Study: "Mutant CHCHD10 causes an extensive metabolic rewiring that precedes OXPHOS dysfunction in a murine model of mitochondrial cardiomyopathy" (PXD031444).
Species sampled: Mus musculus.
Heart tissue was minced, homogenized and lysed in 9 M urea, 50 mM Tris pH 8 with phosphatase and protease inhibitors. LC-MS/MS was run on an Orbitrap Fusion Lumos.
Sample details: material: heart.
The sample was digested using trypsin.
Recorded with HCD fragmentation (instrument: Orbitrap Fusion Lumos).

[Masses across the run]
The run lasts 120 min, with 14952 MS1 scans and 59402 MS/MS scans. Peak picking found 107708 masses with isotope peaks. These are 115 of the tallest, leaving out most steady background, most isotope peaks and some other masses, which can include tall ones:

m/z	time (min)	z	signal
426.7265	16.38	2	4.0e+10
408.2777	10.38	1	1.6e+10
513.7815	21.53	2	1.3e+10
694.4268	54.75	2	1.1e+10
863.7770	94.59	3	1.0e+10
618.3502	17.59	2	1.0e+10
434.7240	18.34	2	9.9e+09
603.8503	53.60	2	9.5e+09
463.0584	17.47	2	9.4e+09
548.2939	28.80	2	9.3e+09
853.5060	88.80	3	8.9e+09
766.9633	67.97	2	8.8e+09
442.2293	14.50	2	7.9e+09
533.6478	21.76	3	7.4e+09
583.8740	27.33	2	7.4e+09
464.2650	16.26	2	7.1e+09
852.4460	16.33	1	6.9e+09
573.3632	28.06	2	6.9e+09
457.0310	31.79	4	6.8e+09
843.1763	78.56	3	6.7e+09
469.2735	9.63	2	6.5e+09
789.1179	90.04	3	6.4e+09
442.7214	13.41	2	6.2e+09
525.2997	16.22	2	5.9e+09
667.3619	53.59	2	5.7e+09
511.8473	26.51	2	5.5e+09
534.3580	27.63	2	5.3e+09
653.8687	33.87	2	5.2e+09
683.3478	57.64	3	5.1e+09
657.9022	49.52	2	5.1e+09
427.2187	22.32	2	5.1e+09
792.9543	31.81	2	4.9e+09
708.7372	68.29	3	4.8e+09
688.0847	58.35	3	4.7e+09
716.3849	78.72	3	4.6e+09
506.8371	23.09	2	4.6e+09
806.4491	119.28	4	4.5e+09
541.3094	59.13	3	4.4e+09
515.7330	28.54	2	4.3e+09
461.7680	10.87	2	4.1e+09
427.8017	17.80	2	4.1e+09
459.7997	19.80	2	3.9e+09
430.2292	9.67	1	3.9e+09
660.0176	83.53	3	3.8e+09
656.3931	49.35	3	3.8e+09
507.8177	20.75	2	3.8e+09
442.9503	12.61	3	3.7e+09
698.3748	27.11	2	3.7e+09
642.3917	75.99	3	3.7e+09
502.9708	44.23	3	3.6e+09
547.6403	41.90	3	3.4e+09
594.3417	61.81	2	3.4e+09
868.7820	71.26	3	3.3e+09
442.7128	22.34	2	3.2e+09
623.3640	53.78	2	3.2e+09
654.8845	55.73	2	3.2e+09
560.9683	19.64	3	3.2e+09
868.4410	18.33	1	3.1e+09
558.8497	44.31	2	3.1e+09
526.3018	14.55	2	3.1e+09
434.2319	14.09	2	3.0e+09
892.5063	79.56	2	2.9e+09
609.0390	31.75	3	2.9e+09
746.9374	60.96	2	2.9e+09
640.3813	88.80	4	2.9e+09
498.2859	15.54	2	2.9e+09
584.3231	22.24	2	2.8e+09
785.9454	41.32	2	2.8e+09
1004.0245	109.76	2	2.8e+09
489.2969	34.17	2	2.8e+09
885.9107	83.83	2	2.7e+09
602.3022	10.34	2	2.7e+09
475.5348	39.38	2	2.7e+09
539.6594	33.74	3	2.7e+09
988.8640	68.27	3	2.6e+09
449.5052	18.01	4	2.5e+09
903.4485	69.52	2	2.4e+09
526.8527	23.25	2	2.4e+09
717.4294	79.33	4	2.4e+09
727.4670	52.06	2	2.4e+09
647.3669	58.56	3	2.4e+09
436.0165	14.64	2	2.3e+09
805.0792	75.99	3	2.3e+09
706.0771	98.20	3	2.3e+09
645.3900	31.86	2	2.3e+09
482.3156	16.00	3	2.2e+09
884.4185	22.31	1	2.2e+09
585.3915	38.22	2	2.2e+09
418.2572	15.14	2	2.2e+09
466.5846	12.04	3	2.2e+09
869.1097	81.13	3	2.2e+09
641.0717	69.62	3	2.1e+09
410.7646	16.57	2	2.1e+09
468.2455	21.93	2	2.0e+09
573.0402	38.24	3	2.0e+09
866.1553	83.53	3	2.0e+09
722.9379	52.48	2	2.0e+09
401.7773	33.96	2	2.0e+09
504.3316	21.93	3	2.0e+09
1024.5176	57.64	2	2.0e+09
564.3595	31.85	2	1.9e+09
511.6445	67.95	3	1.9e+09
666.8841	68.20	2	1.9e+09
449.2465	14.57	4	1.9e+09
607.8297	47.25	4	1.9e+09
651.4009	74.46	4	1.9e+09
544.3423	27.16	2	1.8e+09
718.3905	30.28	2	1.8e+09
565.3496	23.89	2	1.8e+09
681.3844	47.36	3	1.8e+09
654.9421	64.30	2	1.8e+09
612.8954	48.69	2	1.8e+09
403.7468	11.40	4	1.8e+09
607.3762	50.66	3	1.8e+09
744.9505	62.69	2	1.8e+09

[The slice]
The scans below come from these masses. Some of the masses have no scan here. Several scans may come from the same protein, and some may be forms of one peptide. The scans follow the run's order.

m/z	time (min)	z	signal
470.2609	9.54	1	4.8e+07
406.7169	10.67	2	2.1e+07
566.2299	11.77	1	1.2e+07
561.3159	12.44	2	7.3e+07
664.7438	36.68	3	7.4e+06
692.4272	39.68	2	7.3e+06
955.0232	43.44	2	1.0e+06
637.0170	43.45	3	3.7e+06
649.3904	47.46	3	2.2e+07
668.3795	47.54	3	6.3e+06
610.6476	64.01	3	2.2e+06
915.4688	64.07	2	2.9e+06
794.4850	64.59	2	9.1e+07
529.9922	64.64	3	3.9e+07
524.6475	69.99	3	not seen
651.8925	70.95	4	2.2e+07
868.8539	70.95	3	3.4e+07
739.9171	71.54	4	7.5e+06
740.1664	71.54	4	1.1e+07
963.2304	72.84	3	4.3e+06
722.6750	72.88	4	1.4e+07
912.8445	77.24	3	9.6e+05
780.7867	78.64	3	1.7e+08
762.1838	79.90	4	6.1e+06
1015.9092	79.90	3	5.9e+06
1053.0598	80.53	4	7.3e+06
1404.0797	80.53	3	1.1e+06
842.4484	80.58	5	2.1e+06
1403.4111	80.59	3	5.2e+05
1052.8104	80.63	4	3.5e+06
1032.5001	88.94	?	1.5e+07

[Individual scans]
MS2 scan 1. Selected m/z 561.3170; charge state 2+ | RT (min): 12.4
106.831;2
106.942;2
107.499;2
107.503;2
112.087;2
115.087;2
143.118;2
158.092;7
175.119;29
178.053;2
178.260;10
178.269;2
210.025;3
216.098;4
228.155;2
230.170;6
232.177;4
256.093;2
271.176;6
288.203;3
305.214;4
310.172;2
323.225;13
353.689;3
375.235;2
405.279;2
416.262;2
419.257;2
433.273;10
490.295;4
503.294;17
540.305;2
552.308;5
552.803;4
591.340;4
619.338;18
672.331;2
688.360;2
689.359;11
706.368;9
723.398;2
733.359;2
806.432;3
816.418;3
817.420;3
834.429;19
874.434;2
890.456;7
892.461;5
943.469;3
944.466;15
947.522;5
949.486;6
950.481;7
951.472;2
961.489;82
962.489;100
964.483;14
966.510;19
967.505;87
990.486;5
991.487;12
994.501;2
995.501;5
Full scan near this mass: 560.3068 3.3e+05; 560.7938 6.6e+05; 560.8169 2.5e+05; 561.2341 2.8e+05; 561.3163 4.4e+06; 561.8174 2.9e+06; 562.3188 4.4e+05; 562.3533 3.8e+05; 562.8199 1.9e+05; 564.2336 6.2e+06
Sequence: [+304.2071]-QGESQLR
ID confidence: 98%
Identified fragments:
  112.09 immonium R-NH3
  158.09 y(1)-NH3+
  175.12 y(1)+
  271.18 y(2)-NH3+
  288.20 y(2)+
  305.21 cleaved tag
  405.28 a(1)+
  416.26 y(3)+
  433.27 b(1)+
  490.30 b(2)+
  503.29 y(4)+
  552.31 parent-H2O++
  552.80 parent-NH3++
  591.34 a(3)+
  619.34 b(3)+
  672.33 y(6)-NH3+
  688.36 b(4)-H2O+
  689.36 y(6)+
  706.37 b(4)+
  806.43 a(5)+
  816.42 b(5)-H2O+
  834.43 b(5)+
  947.52 b(6)+

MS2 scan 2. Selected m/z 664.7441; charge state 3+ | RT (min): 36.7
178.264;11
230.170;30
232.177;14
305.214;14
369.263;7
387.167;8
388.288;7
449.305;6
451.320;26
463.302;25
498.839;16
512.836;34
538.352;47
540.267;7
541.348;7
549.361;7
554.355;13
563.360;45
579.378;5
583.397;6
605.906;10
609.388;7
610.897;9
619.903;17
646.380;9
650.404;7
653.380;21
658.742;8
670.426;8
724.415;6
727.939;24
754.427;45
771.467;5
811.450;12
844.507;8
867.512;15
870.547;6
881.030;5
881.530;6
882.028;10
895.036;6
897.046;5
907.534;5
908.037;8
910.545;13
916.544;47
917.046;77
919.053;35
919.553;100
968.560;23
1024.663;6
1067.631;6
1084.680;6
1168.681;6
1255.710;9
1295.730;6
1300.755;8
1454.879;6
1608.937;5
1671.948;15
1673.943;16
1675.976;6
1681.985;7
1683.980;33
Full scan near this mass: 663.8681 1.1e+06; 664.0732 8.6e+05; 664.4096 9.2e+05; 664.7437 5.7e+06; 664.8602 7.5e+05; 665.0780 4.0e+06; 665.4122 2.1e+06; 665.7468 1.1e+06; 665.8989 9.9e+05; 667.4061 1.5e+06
Sequence: [+304.2071]-K[+304.2071]STVTITDSK[+304.2071]
ID confidence: 99%
Identified fragments:
  305.21 cleaved tag
  369.26 b(1)++
  451.32 y(1)+
  463.30 b(3)++
  512.84 b(4)++
  538.35 y(2)+
  554.36 b(5)-H2O++
  563.36 b(5)++
  610.90 b(6)-H2O++
  619.90 b(6)++
  653.38 y(3)+
  658.74 parent-H2O+++
  670.43 b(7)++
  727.94 b(8)++
  754.43 y(4)+
  867.51 y(5)+
  968.56 y(6)+
  1024.66 b(4)+
  1067.63 y(7)+
  1168.68 y(8)+
  1255.71 y(9)+
  1454.88 b(8)+

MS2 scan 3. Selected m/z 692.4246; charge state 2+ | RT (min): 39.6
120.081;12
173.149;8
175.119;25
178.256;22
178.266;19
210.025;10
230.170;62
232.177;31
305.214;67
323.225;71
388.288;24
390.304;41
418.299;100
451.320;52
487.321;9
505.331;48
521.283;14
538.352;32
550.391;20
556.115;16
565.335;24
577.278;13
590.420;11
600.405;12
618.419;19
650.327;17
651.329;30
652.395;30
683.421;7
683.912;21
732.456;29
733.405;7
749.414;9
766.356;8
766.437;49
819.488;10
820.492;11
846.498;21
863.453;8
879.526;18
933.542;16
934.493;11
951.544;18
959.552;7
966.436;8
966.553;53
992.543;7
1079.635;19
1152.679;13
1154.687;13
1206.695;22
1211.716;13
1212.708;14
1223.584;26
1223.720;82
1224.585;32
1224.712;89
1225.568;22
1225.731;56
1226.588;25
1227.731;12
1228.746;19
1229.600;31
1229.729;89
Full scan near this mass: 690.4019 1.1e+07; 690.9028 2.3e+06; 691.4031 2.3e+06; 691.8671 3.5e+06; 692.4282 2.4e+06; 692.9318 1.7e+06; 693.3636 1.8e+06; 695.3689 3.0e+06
Sequence: [+304.2071]-LSINNSK[+304.2071]
ID confidence: 98%
Identified fragments:
  305.21 cleaved tag
  390.30 a(1)+
  418.30 b(1)+
  451.32 y(1)+
  487.32 b(2)-H2O+
  505.33 b(2)+
  538.35 y(2)+
  590.42 a(3)+
  600.41 b(3)-H2O+
  618.42 b(3)+
  652.40 y(3)+
  683.42 parent-H2O++
  683.91 parent-NH3++
  732.46 b(4)+
  749.41 y(4)-NH3+
  766.44 y(4)+
  846.50 b(5)+
  879.53 y(5)+
  933.54 b(6)+
  966.55 y(6)+

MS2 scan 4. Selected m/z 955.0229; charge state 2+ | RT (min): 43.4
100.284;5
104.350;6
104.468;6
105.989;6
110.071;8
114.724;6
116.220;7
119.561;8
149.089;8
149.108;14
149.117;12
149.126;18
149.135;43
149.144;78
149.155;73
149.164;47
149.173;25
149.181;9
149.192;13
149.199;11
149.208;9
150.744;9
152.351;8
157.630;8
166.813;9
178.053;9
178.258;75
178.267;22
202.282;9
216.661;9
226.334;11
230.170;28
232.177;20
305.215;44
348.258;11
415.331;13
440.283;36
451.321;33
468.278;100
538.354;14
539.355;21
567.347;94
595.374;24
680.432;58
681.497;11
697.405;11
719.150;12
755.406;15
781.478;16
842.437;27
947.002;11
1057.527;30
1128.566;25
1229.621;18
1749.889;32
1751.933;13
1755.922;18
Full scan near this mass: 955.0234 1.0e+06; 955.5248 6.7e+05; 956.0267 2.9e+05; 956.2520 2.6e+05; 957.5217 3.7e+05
Sequence: [+304.2071]-YVITATNSC[+57.0215]GSK[+304.2071]
ID confidence: 99%
Identified fragments:
  305.22 cleaved tag
  440.28 a(1)+
  451.32 y(1)+
  468.28 b(1)+
  538.35 y(2)+
  539.36 a(2)+
  567.35 b(2)+
  595.37 y(3)+
  680.43 b(3)+
  755.41 y(4)+
  781.48 b(4)+
  842.44 y(5)+
  1057.53 y(7)+
  1128.57 y(8)+
  1229.62 y(9)+

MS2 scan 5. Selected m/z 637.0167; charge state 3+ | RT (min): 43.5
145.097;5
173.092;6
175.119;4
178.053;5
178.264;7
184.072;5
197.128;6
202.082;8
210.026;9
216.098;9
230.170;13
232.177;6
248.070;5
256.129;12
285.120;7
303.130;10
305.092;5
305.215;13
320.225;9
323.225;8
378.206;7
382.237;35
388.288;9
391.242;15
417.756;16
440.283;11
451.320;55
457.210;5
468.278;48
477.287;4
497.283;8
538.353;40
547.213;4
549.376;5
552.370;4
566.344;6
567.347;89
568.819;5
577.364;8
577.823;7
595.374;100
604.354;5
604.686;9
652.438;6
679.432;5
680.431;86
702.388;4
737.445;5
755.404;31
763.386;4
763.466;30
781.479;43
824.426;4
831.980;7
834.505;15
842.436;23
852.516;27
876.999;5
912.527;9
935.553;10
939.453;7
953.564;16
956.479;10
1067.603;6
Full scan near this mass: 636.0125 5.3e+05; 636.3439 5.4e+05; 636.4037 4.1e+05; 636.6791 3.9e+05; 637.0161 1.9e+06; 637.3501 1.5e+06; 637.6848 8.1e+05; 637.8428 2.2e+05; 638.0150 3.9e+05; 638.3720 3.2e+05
The same neutral mass as scan 4, at another charge and at about the same time. The peaks in common include that scan's b(2)+, b(3)+, b(4)+, y(1)+, y(2)+, y(3)+, y(4)+ and y(5)+.
Sequence: [+304.2071]-YVITATNSC[+57.0215]GSK[+304.2071]
ID confidence: 99%
Identified fragments:
  145.10 int(TA-CO)
  173.09 int(TA)
  184.07 int(NS-H2O)
  202.08 int(NS)
  216.10 int(TN)
  248.07 int(SC[+57.0215])
  285.12 int(TNS-H2O)
  303.13 int(TNS)
  305.09 int(SC[+57.0215]G)
  305.22 cleaved tag
  378.21 y(4)++
  440.28 a(1)+
  451.32 y(1)+
  468.28 b(1)+
  538.35 y(2)+
  567.35 b(2)+
  577.36 y(3)-H2O+
  595.37 y(3)+
  652.44 a(3)+
  680.43 b(3)+
  755.40 y(4)+
  763.47 b(4)-H2O+
  781.48 b(4)+
  824.43 y(5)-H2O+
  834.51 b(5)-H2O+
  842.44 y(5)+
  852.52 b(5)+
  935.55 b(6)-H2O+
  939.45 y(6)-NH3+
  953.56 b(6)+
  956.48 y(6)+
  1067.60 b(7)+

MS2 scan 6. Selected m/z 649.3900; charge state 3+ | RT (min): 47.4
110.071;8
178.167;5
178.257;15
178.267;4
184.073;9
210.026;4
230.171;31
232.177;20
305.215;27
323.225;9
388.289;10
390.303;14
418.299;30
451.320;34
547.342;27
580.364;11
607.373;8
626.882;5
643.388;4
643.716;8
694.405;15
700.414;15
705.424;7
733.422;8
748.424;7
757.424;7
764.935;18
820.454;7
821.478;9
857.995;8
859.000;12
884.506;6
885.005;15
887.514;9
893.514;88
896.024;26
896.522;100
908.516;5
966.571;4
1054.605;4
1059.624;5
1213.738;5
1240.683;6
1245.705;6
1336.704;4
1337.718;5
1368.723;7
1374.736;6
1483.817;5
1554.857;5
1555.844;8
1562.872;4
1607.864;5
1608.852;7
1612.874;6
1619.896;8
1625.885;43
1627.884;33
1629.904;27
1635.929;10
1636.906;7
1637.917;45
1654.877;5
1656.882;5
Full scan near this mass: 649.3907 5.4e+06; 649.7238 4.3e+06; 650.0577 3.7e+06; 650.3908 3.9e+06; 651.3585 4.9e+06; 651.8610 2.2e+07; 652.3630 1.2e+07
Sequence: [+304.2071]-IEWSK[+304.2071]NEK[+304.2071]
ID confidence: 99%
Identified fragments:
  305.22 cleaved tag
  390.30 a(1)+
  418.30 b(1)+
  451.32 y(1)+
  547.34 b(2)+
  580.36 y(2)+
  607.37 y(5)++
  626.88 b(5)++
  643.39 parent-H2O+++
  643.72 parent-NH3+++
  694.41 y(3)+
  700.41 y(6)++
  705.42 a(3)+
  733.42 b(3)+
  748.42 b(7)++
  764.94 y(7)++
  820.45 b(4)+
  1213.74 y(5)+

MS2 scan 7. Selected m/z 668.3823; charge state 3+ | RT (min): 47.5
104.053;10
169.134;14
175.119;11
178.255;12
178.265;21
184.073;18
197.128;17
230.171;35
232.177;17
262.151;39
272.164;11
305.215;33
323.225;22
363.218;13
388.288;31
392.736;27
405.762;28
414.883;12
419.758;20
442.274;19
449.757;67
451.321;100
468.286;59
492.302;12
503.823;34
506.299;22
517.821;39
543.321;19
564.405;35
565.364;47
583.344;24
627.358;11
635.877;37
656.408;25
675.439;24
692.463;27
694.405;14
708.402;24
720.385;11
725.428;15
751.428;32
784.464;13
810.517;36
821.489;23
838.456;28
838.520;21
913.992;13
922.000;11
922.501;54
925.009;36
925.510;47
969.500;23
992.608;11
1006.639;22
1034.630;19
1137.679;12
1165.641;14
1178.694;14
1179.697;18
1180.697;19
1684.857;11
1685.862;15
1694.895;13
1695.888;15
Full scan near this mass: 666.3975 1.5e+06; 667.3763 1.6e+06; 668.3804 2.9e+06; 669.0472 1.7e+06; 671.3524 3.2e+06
Sequence: [+304.2071]-RTYIPVMSGENK[+304.2071]
ID confidence: 99%
Identified fragments:
  104.05 immonium M
  305.22 cleaved tag
  363.22 b(3)++
  419.76 b(4)++
  451.32 y(1)+
  468.29 b(5)++
  517.82 b(6)++
  565.36 y(2)+
  583.34 b(7)++
  694.41 y(3)+
  708.40 b(3)-NH3+
  725.43 b(3)+
  751.43 y(4)+
  810.52 a(4)+
  821.49 b(4)-NH3+
  838.46 y(5)+
  838.52 b(4)+
  969.50 y(6)+
  1006.64 a(6)+
  1034.63 b(6)+

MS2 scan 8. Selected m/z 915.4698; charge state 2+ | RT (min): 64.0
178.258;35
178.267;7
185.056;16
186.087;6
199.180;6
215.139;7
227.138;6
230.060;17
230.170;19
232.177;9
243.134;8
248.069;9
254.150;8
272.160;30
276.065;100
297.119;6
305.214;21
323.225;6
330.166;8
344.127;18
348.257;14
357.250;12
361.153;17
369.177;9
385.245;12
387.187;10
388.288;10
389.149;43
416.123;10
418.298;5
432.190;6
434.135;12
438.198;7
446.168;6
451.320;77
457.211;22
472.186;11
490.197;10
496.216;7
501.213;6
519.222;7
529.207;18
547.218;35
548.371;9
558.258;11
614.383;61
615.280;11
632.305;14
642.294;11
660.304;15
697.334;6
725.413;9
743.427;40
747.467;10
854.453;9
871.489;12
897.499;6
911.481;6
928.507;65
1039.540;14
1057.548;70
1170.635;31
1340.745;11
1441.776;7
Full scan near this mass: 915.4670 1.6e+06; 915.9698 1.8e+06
Sequence: C[+57.0215]DITGLIEGQEYK[+304.2071]
ID confidence: 99%
Identified fragments:
  186.09 int(GQ)
  215.14 int(IT)
  243.13 int(IE)
  248.07 a(2)+
  254.15 int(ITG-H2O)
  272.16 int(ITG)
  276.07 b(2)+
  305.21 cleaved tag
  330.17 int(DIT)
  361.15 a(3)+
  385.25 int(ITGL)
  387.19 int(DITG)
  389.15 b(3)+
  451.32 y(1)+
  472.19 b(4)-H2O+
  490.20 b(4)+
  519.22 a(5)+
  529.21 b(5)-H2O+
  547.22 b(5)+
  614.38 y(2)+
  632.31 a(6)+
  642.29 b(6)-H2O+
  660.30 b(6)+
  725.41 y(3)-H2O+
  743.43 y(3)+
  854.45 y(4)-NH3+
  871.49 y(4)+
  911.48 y(5)-NH3+
  928.51 y(5)+
  1039.54 y(6)-H2O+
  1057.55 y(6)+
  1170.64 y(7)+
  1340.75 y(9)+
  1441.78 y(10)+

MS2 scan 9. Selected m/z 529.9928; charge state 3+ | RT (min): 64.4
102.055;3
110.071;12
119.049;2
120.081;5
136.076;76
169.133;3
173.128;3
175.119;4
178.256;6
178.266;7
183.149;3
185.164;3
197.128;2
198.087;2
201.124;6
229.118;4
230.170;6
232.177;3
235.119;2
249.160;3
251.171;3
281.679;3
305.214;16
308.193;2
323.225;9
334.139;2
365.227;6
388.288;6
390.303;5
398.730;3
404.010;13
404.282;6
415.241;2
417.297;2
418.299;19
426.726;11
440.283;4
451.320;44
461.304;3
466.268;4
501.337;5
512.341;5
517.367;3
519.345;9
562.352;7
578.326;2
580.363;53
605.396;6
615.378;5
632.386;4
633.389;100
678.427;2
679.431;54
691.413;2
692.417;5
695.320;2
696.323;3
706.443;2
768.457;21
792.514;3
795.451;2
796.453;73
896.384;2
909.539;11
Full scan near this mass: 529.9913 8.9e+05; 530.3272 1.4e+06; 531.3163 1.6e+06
Sequence: [+304.2071]-ITNYIVEK[+304.2071]
ID confidence: 99%
Identified fragments:
  102.06 immonium E
  136.08 immonium Y
  201.12 int(VE-CO)
  229.12 int(VE)
  281.68 y(2)-H2O++
  305.21 cleaved tag
  390.30 a(1)+
  418.30 b(1)+
  451.32 y(1)+
  501.34 b(2)-H2O+
  519.35 b(2)+
  562.35 y(2)-H2O+
  580.36 y(2)+
  605.40 a(3)+
  615.38 b(3)-H2O+
  633.39 b(3)+
  679.43 y(3)+
  768.46 a(4)+
  792.51 y(4)+
  796.45 b(4)+
  909.54 b(5)+

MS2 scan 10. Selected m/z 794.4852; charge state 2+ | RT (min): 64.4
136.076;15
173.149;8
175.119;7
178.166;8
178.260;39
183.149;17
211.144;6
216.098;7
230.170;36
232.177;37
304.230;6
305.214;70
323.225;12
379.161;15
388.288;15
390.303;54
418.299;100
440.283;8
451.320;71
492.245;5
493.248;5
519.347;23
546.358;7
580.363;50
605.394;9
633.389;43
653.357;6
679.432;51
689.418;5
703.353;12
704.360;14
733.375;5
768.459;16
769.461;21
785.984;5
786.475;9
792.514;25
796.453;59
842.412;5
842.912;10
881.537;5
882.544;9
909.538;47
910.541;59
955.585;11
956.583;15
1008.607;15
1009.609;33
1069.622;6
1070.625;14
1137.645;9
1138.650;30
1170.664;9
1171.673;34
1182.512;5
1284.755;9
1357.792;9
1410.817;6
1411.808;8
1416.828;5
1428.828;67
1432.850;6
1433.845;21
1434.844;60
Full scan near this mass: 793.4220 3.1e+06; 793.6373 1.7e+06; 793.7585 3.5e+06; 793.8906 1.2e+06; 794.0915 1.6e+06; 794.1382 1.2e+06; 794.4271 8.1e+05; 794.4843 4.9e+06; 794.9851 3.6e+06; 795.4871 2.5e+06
The same neutral mass as scan 9, at another charge and at about the same time. Recurring here: that scan's b(2)+, b(3)+, b(4)+, b(5)+, y(1)+, y(2)+, y(3)+ and y(4)+.
Sequence: [+304.2071]-ITNYIVEK[+304.2071]
ID confidence: 99%
Identified fragments:
  136.08 immonium Y
  216.10 int(TN)
  305.21 cleaved tag
  379.16 int(TNY)
  390.30 a(1)+
  418.30 b(1)+
  451.32 y(1)+
  492.25 int(TNYI)
  519.35 b(2)+
  580.36 y(2)+
  605.39 a(3)+
  633.39 b(3)+
  679.43 y(3)+
  768.46 a(4)+
  792.51 y(4)+
  796.45 b(4)+
  881.54 a(5)+
  909.54 b(5)+
  955.59 y(5)+
  1008.61 b(6)+
  1069.62 y(6)+
  1137.65 b(7)+
  1170.66 y(7)+

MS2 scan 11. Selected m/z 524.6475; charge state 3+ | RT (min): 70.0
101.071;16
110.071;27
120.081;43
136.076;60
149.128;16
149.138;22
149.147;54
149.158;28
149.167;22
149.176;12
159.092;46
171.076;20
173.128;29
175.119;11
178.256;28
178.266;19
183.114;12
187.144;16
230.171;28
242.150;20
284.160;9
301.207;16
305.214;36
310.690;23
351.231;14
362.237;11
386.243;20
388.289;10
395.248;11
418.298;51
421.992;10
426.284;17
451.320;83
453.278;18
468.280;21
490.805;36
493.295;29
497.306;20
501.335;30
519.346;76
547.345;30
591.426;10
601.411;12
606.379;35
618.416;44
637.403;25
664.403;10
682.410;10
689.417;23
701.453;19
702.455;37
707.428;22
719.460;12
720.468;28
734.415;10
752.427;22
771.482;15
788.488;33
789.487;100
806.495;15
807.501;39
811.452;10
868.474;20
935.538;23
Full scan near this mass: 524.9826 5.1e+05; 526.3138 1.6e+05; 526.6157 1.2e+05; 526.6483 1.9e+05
Sequence: [+304.2071]-STITLDWK[+304.2071]
ID confidence: 99%
Identified fragments:
  159.09 immonium W
  305.21 cleaved tag
  310.69 y(2)-NH3++
  451.32 y(1)+
  493.30 b(2)+
  606.38 b(3)+
  637.40 y(2)+
  689.42 b(4)-H2O+
  707.43 b(4)+
  734.42 y(3)-H2O+
  752.43 y(3)+
  935.54 b(6)+

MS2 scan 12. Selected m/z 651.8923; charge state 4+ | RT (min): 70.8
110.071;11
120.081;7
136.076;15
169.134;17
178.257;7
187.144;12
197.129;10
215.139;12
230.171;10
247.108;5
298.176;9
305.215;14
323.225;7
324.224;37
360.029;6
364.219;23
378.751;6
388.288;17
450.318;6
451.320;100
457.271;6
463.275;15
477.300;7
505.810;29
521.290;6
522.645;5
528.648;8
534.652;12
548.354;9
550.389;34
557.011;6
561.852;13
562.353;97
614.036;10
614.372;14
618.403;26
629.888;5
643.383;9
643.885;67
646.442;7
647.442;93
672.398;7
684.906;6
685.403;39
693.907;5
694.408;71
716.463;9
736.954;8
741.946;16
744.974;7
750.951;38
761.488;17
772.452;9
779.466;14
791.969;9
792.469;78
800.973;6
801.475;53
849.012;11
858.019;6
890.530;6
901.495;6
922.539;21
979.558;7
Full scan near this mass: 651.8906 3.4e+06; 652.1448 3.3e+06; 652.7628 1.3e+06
Sequence: [+304.2071]-TDK[+304.2071]GIYTLTLENPVK[+304.2071]
ID confidence: 99%
Identified fragments:
  136.08 immonium Y
  169.13 int(PV-CO)
  187.14 int(TL-CO)
  197.13 int(PV)
  215.14 int(TL)
  305.22 cleaved tag
  324.22 y(3)++
  451.32 y(1)+
  477.30 b(3)++
  505.81 b(4)++
  521.29 b(2)+
  550.39 y(2)+
  562.35 b(5)++
  643.89 b(6)++
  647.44 y(3)+
  685.40 b(7)-H2O++
  694.41 b(7)++
  741.95 b(8)-H2O++
  750.95 b(8)++
  761.49 y(4)+
  792.47 b(9)-H2O++
  801.48 b(9)++
  849.01 b(10)-H2O++
  858.02 b(10)++
  890.53 y(5)+
  922.54 b(11)++
  979.56 b(12)++

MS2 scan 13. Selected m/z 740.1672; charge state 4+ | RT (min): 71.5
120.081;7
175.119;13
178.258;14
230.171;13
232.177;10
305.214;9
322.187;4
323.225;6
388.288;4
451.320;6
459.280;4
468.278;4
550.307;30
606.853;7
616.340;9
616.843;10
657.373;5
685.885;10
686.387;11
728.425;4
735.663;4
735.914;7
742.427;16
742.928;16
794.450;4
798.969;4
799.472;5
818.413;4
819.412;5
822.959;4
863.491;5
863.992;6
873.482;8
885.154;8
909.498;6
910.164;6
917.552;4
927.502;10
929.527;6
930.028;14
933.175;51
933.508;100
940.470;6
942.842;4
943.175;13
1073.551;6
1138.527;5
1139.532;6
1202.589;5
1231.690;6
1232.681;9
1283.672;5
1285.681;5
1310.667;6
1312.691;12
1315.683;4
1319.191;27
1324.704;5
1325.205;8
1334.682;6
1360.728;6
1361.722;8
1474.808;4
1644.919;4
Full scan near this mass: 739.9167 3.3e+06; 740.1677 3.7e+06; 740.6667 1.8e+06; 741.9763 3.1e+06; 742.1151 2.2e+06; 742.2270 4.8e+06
Sequence: [+304.2071]-SK[+304.2071]C[+57.0215]DITGLIEGQEYK[+304.2071]FR via the M+1 peak
ID confidence: 98%
Identified fragments:
  120.08 immonium F
  175.12 y(1)+
  305.21 cleaved tag
  322.19 y(2)+
  459.28 y(4)++
  550.31 b(4)++
  606.85 b(5)++
  616.34 y(7)++
  616.84 y(7)++ isotope
  657.37 b(6)++
  685.89 b(7)++
  686.39 b(7)++ isotope
  735.66 parent-NH3++++
  735.91 parent-NH3++++ isotope
  742.43 b(8)++
  742.93 b(8)++ isotope
  798.97 b(9)++
  799.47 b(9)++ isotope
  863.49 b(10)++
  863.99 b(10)++ isotope
  917.55 y(4)+
  929.53 y(13)++
  930.03 y(13)++ isotope
  1231.69 y(7)+
  1360.73 y(8)+
  1361.72 y(8)+ isotope

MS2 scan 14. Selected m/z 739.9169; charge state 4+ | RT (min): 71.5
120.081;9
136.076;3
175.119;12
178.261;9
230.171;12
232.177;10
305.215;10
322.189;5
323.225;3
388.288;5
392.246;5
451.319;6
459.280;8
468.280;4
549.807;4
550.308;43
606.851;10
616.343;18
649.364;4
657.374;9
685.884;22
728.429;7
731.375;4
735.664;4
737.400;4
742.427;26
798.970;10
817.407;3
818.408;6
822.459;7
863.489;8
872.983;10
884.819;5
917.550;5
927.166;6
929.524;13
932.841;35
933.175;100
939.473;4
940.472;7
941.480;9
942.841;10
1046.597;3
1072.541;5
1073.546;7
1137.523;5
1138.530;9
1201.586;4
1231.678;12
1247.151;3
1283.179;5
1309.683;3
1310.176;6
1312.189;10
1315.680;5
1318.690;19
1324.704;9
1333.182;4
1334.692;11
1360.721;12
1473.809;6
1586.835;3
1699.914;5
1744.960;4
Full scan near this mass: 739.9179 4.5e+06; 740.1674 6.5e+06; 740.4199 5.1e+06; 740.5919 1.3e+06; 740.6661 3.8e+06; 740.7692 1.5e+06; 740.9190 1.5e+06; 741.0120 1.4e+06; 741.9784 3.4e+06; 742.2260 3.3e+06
Sequence: [+304.2071]-SK[+304.2071]C[+57.0215]DITGLIEGQEYK[+304.2071]FR
ID confidence: 99%
Identified fragments:
  120.08 immonium F
  136.08 immonium Y
  175.12 y(1)+
  305.22 cleaved tag
  322.19 y(2)+
  392.25 b(1)+
  459.28 y(4)++
  550.31 b(4)++
  606.85 b(5)++
  616.34 y(7)++
  657.37 b(6)++
  685.88 b(7)++
  735.66 parent-NH3++++
  737.40 y(9)++
  742.43 b(8)++
  798.97 b(9)++
  822.46 y(11)++
  863.49 b(10)++
  872.98 y(12)++
  917.55 y(4)+
  929.52 y(13)++
  1046.60 y(5)+
  1231.68 y(7)+
  1360.72 y(8)+
  1473.81 y(9)+
  1744.96 y(12)+

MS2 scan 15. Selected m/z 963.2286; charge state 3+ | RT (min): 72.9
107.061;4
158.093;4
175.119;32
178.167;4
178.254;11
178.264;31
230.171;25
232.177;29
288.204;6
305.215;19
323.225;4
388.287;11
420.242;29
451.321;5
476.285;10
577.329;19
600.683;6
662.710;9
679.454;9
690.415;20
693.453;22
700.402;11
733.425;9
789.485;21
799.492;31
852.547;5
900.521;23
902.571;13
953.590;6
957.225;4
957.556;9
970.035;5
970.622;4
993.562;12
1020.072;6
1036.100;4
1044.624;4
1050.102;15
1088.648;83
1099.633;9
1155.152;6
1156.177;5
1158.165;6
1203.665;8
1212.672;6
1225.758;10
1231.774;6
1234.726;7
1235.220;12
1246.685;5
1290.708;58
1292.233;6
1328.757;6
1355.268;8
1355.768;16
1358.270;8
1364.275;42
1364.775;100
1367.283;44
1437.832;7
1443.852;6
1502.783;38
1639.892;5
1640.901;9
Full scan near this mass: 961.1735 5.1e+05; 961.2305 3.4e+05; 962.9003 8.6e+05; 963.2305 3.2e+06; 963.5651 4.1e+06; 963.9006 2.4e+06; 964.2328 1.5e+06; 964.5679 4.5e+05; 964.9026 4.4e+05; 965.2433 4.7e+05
Sequence: [+304.2071]-DK[+304.2071]TK[+304.2071]PDSDWIVITSTLR
ID confidence: 99%
Identified fragments:
  158.09 y(1)-NH3+
  175.12 y(1)+
  288.20 y(2)+
  305.22 cleaved tag
  420.24 b(1)+
  476.29 y(4)+
  577.33 y(5)+
  690.42 y(6)+
  693.45 b(4)++
  789.49 y(7)+
  799.49 b(6)++
  852.55 b(2)+
  900.52 b(8)++
  902.57 y(8)+
  953.59 b(3)+
  957.23 parent-H2O+++
  957.56 parent-NH3+++
  993.56 b(9)++
  1050.10 b(10)++
  1088.65 y(9)+
  1099.63 b(11)++
  1156.18 b(12)++
  1203.67 y(10)+
  1234.73 y(16)++
  1235.22 y(16)++ isotope
  1290.71 y(11)+
  1292.23 b(15)-NH3++
  1502.78 y(13)+

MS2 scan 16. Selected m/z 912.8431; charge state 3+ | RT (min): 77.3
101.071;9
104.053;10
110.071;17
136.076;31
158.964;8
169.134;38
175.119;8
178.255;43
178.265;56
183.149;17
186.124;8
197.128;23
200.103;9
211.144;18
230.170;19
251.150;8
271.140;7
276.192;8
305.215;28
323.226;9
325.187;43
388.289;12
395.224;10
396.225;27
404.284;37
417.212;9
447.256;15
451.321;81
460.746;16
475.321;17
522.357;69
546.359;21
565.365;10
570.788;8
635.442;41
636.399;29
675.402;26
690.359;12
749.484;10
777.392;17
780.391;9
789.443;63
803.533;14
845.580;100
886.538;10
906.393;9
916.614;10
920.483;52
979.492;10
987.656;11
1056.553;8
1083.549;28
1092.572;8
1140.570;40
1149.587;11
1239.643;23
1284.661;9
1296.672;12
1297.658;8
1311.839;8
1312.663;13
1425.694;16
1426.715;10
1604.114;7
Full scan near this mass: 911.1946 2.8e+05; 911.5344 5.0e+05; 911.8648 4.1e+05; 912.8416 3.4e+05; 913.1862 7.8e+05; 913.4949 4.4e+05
Sequence: [+304.2071]-VAAENMYGVGEPVQAAPIIAK[+304.2071]
ID confidence: 90%
Identified fragments:
  101.07 immonium Q
  104.05 immonium M
  136.08 immonium Y
  169.13 int(PV-CO)
  183.15 int(PI-CO)
  197.13 int(PV)
  200.10 int(QA)
  211.14 int(PI)
  271.14 int(QAA)
  305.22 cleaved tag
  325.19 int(PVQ)
  396.23 int(PVQA)
  404.28 b(1)+
  451.32 y(1)+
  475.32 b(2)+
  522.36 y(2)+
  546.36 b(3)+
  635.44 y(3)+
  675.40 b(4)+
  789.44 b(5)+
  845.58 y(5)+
  916.61 y(6)+
  920.48 b(6)+
  987.66 y(7)+
  1083.55 b(7)+
  1140.57 b(8)+
  1239.64 b(9)+
  1296.67 b(10)+
  1311.84 y(10)+
  1425.69 b(11)+

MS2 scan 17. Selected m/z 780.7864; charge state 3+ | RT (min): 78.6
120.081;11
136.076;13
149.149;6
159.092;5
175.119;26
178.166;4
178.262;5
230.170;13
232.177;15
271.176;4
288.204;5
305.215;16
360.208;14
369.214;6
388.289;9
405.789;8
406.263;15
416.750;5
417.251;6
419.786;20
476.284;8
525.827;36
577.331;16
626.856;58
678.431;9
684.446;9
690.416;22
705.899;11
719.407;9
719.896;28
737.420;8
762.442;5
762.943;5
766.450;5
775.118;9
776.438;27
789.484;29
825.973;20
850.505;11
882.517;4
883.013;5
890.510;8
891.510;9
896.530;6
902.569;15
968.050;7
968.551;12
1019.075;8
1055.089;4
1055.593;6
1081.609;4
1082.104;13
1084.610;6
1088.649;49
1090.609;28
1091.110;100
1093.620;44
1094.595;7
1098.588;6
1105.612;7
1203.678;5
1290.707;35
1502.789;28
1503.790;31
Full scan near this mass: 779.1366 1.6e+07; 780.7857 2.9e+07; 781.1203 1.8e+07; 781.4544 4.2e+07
Relative to scan 15, this peptide measures about 547.33 Da lighter. Recurring here: scan 15's y(5)+, y(6)+, y(7)+, y(8)+, y(9)+, y(10)+, y(11)+ and y(13)+. Shifted by that mass, divided by the ion's charge: scan 15's b(3)+ to 406.26 (b(1)+ here), b(4)++ to 419.79 (b(2)++ here), b(6)++ to 525.83 (b(4)++ here), b(8)++ to 626.86 (b(6)++ here), b(9)++ to 719.90 (b(7)++ here).
Sequence: [+304.2071]-TK[+304.2071]PDSDWIVITSTLR
ID confidence: 99%
Identified fragments:
  159.09 immonium W
  175.12 y(1)+
  271.18 y(2)-NH3+
  288.20 y(2)+
  305.22 cleaved tag
  406.26 b(1)+
  419.79 b(2)++
  476.28 y(4)+
  525.83 b(4)++
  577.33 y(5)+
  626.86 b(6)++
  690.42 y(6)+
  719.90 b(7)++
  775.12 parent-NH3+++
  776.44 b(8)++
  789.48 y(7)+
  825.97 b(9)++
  882.52 b(10)++
  883.01 b(10)++ isotope
  902.57 y(8)+
  968.05 y(14)++
  968.55 y(14)++ isotope
  1088.65 y(9)+
  1203.68 y(10)+
  1290.71 y(11)+
  1502.79 y(13)+
  1503.79 y(13)+ isotope

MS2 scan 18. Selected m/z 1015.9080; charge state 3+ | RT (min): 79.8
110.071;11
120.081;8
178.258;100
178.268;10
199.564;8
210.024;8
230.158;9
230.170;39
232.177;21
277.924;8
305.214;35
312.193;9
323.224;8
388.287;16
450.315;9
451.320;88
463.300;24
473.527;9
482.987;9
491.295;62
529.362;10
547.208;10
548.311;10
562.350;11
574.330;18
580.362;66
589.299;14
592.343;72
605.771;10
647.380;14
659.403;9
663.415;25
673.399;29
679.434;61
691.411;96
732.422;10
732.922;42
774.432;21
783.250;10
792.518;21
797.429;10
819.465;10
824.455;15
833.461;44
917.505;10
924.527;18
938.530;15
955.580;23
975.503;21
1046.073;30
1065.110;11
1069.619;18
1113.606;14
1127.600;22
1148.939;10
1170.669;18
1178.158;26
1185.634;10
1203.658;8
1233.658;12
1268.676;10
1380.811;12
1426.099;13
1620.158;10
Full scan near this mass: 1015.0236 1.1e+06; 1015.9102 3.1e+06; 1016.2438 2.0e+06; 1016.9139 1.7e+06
Relative to scan 9, the neutral mass is about 1457.75 Da heavier. Recurring here: scan 9's y(1)+, y(2)+, y(3)+ and y(4)+.
Sequence: [+304.2071]-WTVPEK[+304.2071]DGGSPITNYIVEK[+304.2071]
ID confidence: 99%
Identified fragments:
  305.21 cleaved tag
  312.19 int(PIT)
  451.32 y(1)+
  463.30 a(1)+
  491.30 b(1)+
  562.35 y(2)-H2O+
  574.33 b(2)-H2O+
  580.36 y(2)+
  589.30 int(PITNY)
  592.34 b(2)+
  659.40 int(PEK[+304.2071])
  663.42 a(3)+
  673.40 b(3)-H2O+
  679.43 y(3)+
  691.41 b(3)+
  732.92 b(7)++
  774.43 int(PEK[+304.2071]D)
  792.52 y(4)+
  824.46 b(10)-H2O++
  833.46 b(10)++
  917.51 b(5)+
  938.53 b(12)++
  955.58 y(5)+
  1046.07 b(14)++
  1065.11 y(14)++
  1069.62 y(6)+
  1127.60 b(15)++
  1170.67 y(7)+
  1178.16 y(16)++
  1380.81 y(9)+

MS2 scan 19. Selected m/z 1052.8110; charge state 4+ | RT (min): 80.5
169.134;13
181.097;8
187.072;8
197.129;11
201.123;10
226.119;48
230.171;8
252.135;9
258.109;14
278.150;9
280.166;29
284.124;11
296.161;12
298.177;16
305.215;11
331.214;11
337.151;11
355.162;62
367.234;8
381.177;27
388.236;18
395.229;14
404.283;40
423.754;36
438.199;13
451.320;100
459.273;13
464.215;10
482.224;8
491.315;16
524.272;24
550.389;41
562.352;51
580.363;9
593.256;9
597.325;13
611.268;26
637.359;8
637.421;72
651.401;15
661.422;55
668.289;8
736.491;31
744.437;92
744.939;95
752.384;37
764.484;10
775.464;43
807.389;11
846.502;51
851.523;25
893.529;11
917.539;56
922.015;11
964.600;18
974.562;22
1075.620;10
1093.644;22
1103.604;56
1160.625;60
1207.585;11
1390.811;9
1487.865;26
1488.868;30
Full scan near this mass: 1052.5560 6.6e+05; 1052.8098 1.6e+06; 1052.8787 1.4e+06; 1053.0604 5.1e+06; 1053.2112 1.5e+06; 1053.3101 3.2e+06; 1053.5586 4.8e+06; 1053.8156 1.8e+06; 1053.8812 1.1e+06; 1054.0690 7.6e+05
Sequence: [+304.2071]-VSAVNAAGEGPPGETEPVTVAEPQEPPTVELDVSVK[+304.2071]
ID confidence: 99%
Identified fragments:
  169.13 int(PV-CO)
  187.07 int(GE)
  197.13 int(PV)
  201.12 int(VT)
  226.12 int(PQ)
  252.14 int(GPP)
  258.11 int(QE)
  278.15 int(PPT-H2O)
  280.17 int(PVT-H2O)
  284.12 int(EGP)
  296.16 int(PPT)
  298.18 int(PVT)
  305.22 cleaved tag
  337.15 int(EPQ-H2O)
  355.16 int(EPQ)
  381.18 int(EGPP)
  395.23 int(PPTV)
  404.28 b(1)+
  451.32 y(1)+
  482.22 int(PPGET)
  491.32 b(2)+
  524.27 int(PPTVE)
  550.39 y(2)+
  562.35 b(3)+
  597.33 int(PVTVAE)
  611.27 int(PPGETE)
  637.36 int(PPTVEL)
  637.42 y(3)+
  661.42 b(4)+
  736.49 y(4)+
  744.44 y(11)++
  744.94 y(11)++ isotope
  775.46 b(5)+
  846.50 b(6)+
  851.52 y(5)+
  917.54 b(7)+
  964.60 y(6)+
  974.56 b(8)+
  1093.64 y(7)+
  1103.60 b(9)+
  1160.63 b(10)+
  1390.81 y(10)+
  1487.87 y(11)+
  1488.87 y(11)+ isotope

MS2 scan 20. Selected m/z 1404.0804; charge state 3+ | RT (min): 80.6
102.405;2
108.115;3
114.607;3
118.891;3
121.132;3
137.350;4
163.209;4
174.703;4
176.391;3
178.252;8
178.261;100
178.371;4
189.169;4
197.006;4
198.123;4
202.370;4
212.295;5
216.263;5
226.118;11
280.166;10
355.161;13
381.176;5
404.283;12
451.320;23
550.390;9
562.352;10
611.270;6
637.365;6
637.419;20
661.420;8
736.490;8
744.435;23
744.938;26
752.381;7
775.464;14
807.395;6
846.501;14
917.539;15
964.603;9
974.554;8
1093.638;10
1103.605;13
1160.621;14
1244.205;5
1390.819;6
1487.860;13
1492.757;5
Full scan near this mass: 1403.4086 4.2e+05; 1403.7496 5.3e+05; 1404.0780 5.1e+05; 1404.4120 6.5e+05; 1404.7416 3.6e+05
Sequence: [+304.2071]-VSAVNAAGEGPPGETEPVTVAEPQEPPTVELDVSVK[+304.2071] via the M+2 peak
ID confidence: 90%
Identified fragments:
  198.12 int(PQ-CO)
  226.12 int(PQ)
  355.16 int(EPQ)
  381.18 int(EGPP)
  404.28 b(1)+
  451.32 y(1)+
  550.39 y(2)+
  562.35 b(3)+
  611.27 int(PPGETE)
  637.42 y(3)+
  661.42 b(4)+
  736.49 y(4)+
  744.44 y(11)++
  744.94 y(11)++ isotope
  775.46 b(5)+
  846.50 b(6)+
  917.54 b(7)+
  964.60 y(6)+
  974.55 b(8)+
  1093.64 y(7)+
  1103.61 b(9)+
  1160.62 b(10)+
  1390.82 y(10)+
  1487.86 y(11)+

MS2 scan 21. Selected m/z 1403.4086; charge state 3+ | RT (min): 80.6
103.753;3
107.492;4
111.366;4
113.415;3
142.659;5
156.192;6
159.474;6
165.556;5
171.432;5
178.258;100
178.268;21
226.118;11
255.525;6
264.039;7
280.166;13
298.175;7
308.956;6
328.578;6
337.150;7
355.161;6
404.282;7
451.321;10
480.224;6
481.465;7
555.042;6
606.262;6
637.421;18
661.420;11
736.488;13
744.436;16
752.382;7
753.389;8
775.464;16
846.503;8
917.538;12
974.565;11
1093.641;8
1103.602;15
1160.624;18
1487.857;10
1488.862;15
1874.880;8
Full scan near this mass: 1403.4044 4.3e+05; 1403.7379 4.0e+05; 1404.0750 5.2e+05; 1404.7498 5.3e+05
Same neutral mass as scan 19, in a different charge state and at about the same time. The peaks in common include that scan's b(9)+, b(10)+, y(1)+, y(3)+, y(4)+, y(7)+, y(11)+ and y(11)++.
Sequence: [+304.2071]-VSAVNAAGEGPPGETEPVTVAEPQEPPTVELDVSVK[+304.2071]
ID confidence: 90%
Identified fragments:
  280.17 int(PVT-H2O)
  298.18 int(PVT)
  337.15 int(EPQ-H2O)
  355.16 int(EPQ)
  404.28 b(1)+
  451.32 y(1)+
  637.42 y(3)+
  661.42 b(4)+
  736.49 y(4)+
  744.44 y(11)++
  775.46 b(5)+
  846.50 b(6)+
  917.54 b(7)+
  974.57 b(8)+
  1093.64 y(7)+
  1103.60 b(9)+
  1160.62 b(10)+
  1487.86 y(11)+
  1488.86 y(11)+ isotope

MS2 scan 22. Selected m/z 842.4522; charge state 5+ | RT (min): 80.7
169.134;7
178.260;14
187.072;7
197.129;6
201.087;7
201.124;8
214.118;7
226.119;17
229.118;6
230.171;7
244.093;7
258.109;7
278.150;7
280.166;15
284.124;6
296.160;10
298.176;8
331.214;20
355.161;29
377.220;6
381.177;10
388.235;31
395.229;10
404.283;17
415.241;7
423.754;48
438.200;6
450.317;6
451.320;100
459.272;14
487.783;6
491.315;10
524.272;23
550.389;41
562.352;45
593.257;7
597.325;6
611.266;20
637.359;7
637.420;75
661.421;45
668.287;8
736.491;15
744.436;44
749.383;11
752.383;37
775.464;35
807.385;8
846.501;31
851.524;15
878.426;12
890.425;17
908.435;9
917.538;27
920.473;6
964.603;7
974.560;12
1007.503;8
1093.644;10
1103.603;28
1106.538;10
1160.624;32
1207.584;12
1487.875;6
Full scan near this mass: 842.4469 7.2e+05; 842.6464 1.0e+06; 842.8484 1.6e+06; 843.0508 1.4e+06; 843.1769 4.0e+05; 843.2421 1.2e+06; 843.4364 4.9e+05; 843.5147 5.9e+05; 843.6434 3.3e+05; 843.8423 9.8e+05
Same neutral mass as scan 19, at another charge and at about the same time. Recurring here: scan 19's y(2)+, y(3)+, y(4)+, y(5)+, y(6)+, y(7)+, y(11)+ and y(11)++.
Sequence: [+304.2071]-VSAVNAAGEGPPGETEPVTVAEPQEPPTVELDVSVK[+304.2071]
ID confidence: 99%
Identified fragments:
  169.13 int(PV-CO)
  187.07 int(GE)
  197.13 int(PV)
  201.09 int(AE)
  201.12 int(VT)
  214.12 int(VN)
  226.12 int(PQ)
  229.12 int(VE)
  244.09 int(GEG)
  258.11 int(QE)
  278.15 int(PPT-H2O)
  280.17 int(PVT-H2O)
  284.12 int(EGP)
  296.16 int(PPT)
  298.18 int(PVT)
  355.16 int(EPQ)
  381.18 int(EGPP)
  395.23 int(PPTV)
  404.28 b(1)+
  451.32 y(1)+
  491.32 b(2)+
  524.27 int(PPTVE)
  550.39 y(2)+
  562.35 b(3)+
  597.33 int(PVTVAE)
  611.27 int(PPGETE)
  637.36 int(PPTVEL)
  637.42 y(3)+
  661.42 b(4)+
  736.49 y(4)+
  744.44 y(11)++
  775.46 b(5)+
  846.50 b(6)+
  851.52 y(5)+
  917.54 b(7)+
  964.60 y(6)+
  974.56 b(8)+
  1093.64 y(7)+
  1103.60 b(9)+
  1160.62 b(10)+
  1487.88 y(11)+

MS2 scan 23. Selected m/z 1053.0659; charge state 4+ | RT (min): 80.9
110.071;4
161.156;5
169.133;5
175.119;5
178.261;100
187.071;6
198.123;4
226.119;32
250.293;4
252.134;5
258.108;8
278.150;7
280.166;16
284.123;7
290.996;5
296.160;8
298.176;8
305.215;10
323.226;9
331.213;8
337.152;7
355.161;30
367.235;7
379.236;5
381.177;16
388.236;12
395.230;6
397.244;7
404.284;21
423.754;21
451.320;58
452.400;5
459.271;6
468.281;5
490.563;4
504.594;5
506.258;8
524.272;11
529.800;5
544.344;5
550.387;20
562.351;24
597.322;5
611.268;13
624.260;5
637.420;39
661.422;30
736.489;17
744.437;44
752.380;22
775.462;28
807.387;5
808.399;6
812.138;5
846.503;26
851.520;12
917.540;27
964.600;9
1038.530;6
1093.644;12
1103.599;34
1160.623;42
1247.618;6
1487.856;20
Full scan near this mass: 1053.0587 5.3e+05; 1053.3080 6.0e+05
Sequence: [+304.2071]-VSAVNAAGEGPPGETEPVTVAEPQEPPTVELDVSVK[+304.2071] via the M+1 peak
ID confidence: 90%
Identified fragments:
  187.07 int(GE)
  198.12 int(PQ-CO)
  226.12 int(PQ)
  252.13 int(GPP)
  258.11 int(QE)
  278.15 int(PPT-H2O)
  280.17 int(PVT-H2O)
  284.12 int(EGP)
  296.16 int(PPT)
  298.18 int(PVT)
  305.22 cleaved tag
  337.15 int(EPQ-H2O)
  355.16 int(EPQ)
  381.18 int(EGPP)
  395.23 int(PPTV)
  397.24 int(PVTV)
  404.28 b(1)+
  451.32 y(1)+
  468.28 int(PVTVA)
  524.27 int(PPTVE)
  544.34 b(3)-H2O+
  550.39 y(2)+
  562.35 b(3)+
  597.32 int(PVTVAE)
  611.27 int(PPGETE)
  637.42 y(3)+
  661.42 b(4)+
  736.49 y(4)+
  744.44 y(11)++
  775.46 b(5)+
  846.50 b(6)+
  851.52 y(5)+
  917.54 b(7)+
  964.60 y(6)+
  1093.64 y(7)+
  1103.60 b(9)+
  1160.62 b(10)+
  1487.86 y(11)+

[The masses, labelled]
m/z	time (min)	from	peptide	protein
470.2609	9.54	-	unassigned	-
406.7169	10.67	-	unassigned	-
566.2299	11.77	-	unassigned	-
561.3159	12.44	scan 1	[+304.2071]-QGESQLR	Ttn
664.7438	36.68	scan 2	[+304.2071]-K[+304.2071]STVTITDSK[+304.2071]	Ttn
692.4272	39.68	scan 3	[+304.2071]-LSINNSK[+304.2071]	Ttn
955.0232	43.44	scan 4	[+304.2071]-YVITATNSC[+57.0215]GSK[+304.2071]	Ttn
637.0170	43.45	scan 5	[+304.2071]-YVITATNSC[+57.0215]GSK[+304.2071]	Ttn
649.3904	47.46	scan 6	[+304.2071]-IEWSK[+304.2071]NEK[+304.2071]	Ttn
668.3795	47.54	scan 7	[+304.2071]-RTYIPVMSGENK[+304.2071]	Ttn
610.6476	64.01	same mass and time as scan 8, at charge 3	C[+57.0215]DITGLIEGQEYK[+304.2071]	Ttn
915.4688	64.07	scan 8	C[+57.0215]DITGLIEGQEYK[+304.2071]	Ttn
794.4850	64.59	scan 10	[+304.2071]-ITNYIVEK[+304.2071]	Ttn
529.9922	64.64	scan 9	[+304.2071]-ITNYIVEK[+304.2071]	Ttn
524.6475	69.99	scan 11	[+304.2071]-STITLDWK[+304.2071]	Ttn
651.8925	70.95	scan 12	[+304.2071]-TDK[+304.2071]GIYTLTLENPVK[+304.2071]	Ttn
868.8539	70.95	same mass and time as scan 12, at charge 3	[+304.2071]-TDK[+304.2071]GIYTLTLENPVK[+304.2071]	Ttn
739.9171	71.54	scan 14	[+304.2071]-SK[+304.2071]C[+57.0215]DITGLIEGQEYK[+304.2071]FR	Ttn
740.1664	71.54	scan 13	[+304.2071]-SK[+304.2071]C[+57.0215]DITGLIEGQEYK[+304.2071]FR via the M+1 peak	Ttn
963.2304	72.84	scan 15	[+304.2071]-DK[+304.2071]TK[+304.2071]PDSDWIVITSTLR	Ttn
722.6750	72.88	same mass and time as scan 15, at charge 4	[+304.2071]-DK[+304.2071]TK[+304.2071]PDSDWIVITSTLR	Ttn
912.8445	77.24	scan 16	[+304.2071]-VAAENMYGVGEPVQAAPIIAK[+304.2071]	Ttn
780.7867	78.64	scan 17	[+304.2071]-TK[+304.2071]PDSDWIVITSTLR	Ttn
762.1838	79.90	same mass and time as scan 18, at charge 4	[+304.2071]-WTVPEK[+304.2071]DGGSPITNYIVEK[+304.2071]	Ttn
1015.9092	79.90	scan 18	[+304.2071]-WTVPEK[+304.2071]DGGSPITNYIVEK[+304.2071]	Ttn
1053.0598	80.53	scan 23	[+304.2071]-VSAVNAAGEGPPGETEPVTVAEPQEPPTVELDVSVK[+304.2071] via the M+1 peak	Ttn
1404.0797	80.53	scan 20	[+304.2071]-VSAVNAAGEGPPGETEPVTVAEPQEPPTVELDVSVK[+304.2071] via the M+2 peak	Ttn
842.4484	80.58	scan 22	[+304.2071]-VSAVNAAGEGPPGETEPVTVAEPQEPPTVELDVSVK[+304.2071]	Ttn
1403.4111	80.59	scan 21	[+304.2071]-VSAVNAAGEGPPGETEPVTVAEPQEPPTVELDVSVK[+304.2071]	Ttn
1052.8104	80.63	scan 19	[+304.2071]-VSAVNAAGEGPPGETEPVTVAEPQEPPTVELDVSVK[+304.2071]	Ttn
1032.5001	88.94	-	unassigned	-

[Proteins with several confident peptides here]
- Scans 1, 2, 3, 4, 5, 6, 7, 8, 9, 10, 11, 12, 13, 14, 15, 16, 17, 18, 19, 20, 21, 22 and 23: 16 peptides of Titin (Ttn, A2ASS6). These scans cover residues 15249-15263, 15534-15543, 15646-15666, 15893-15911, 16313-16324, 16543-16556, 16631-16647, 16865-16900, 16963-16974, 17041-17057, 17098-17105 and 17219-17226 of its 35213 residues.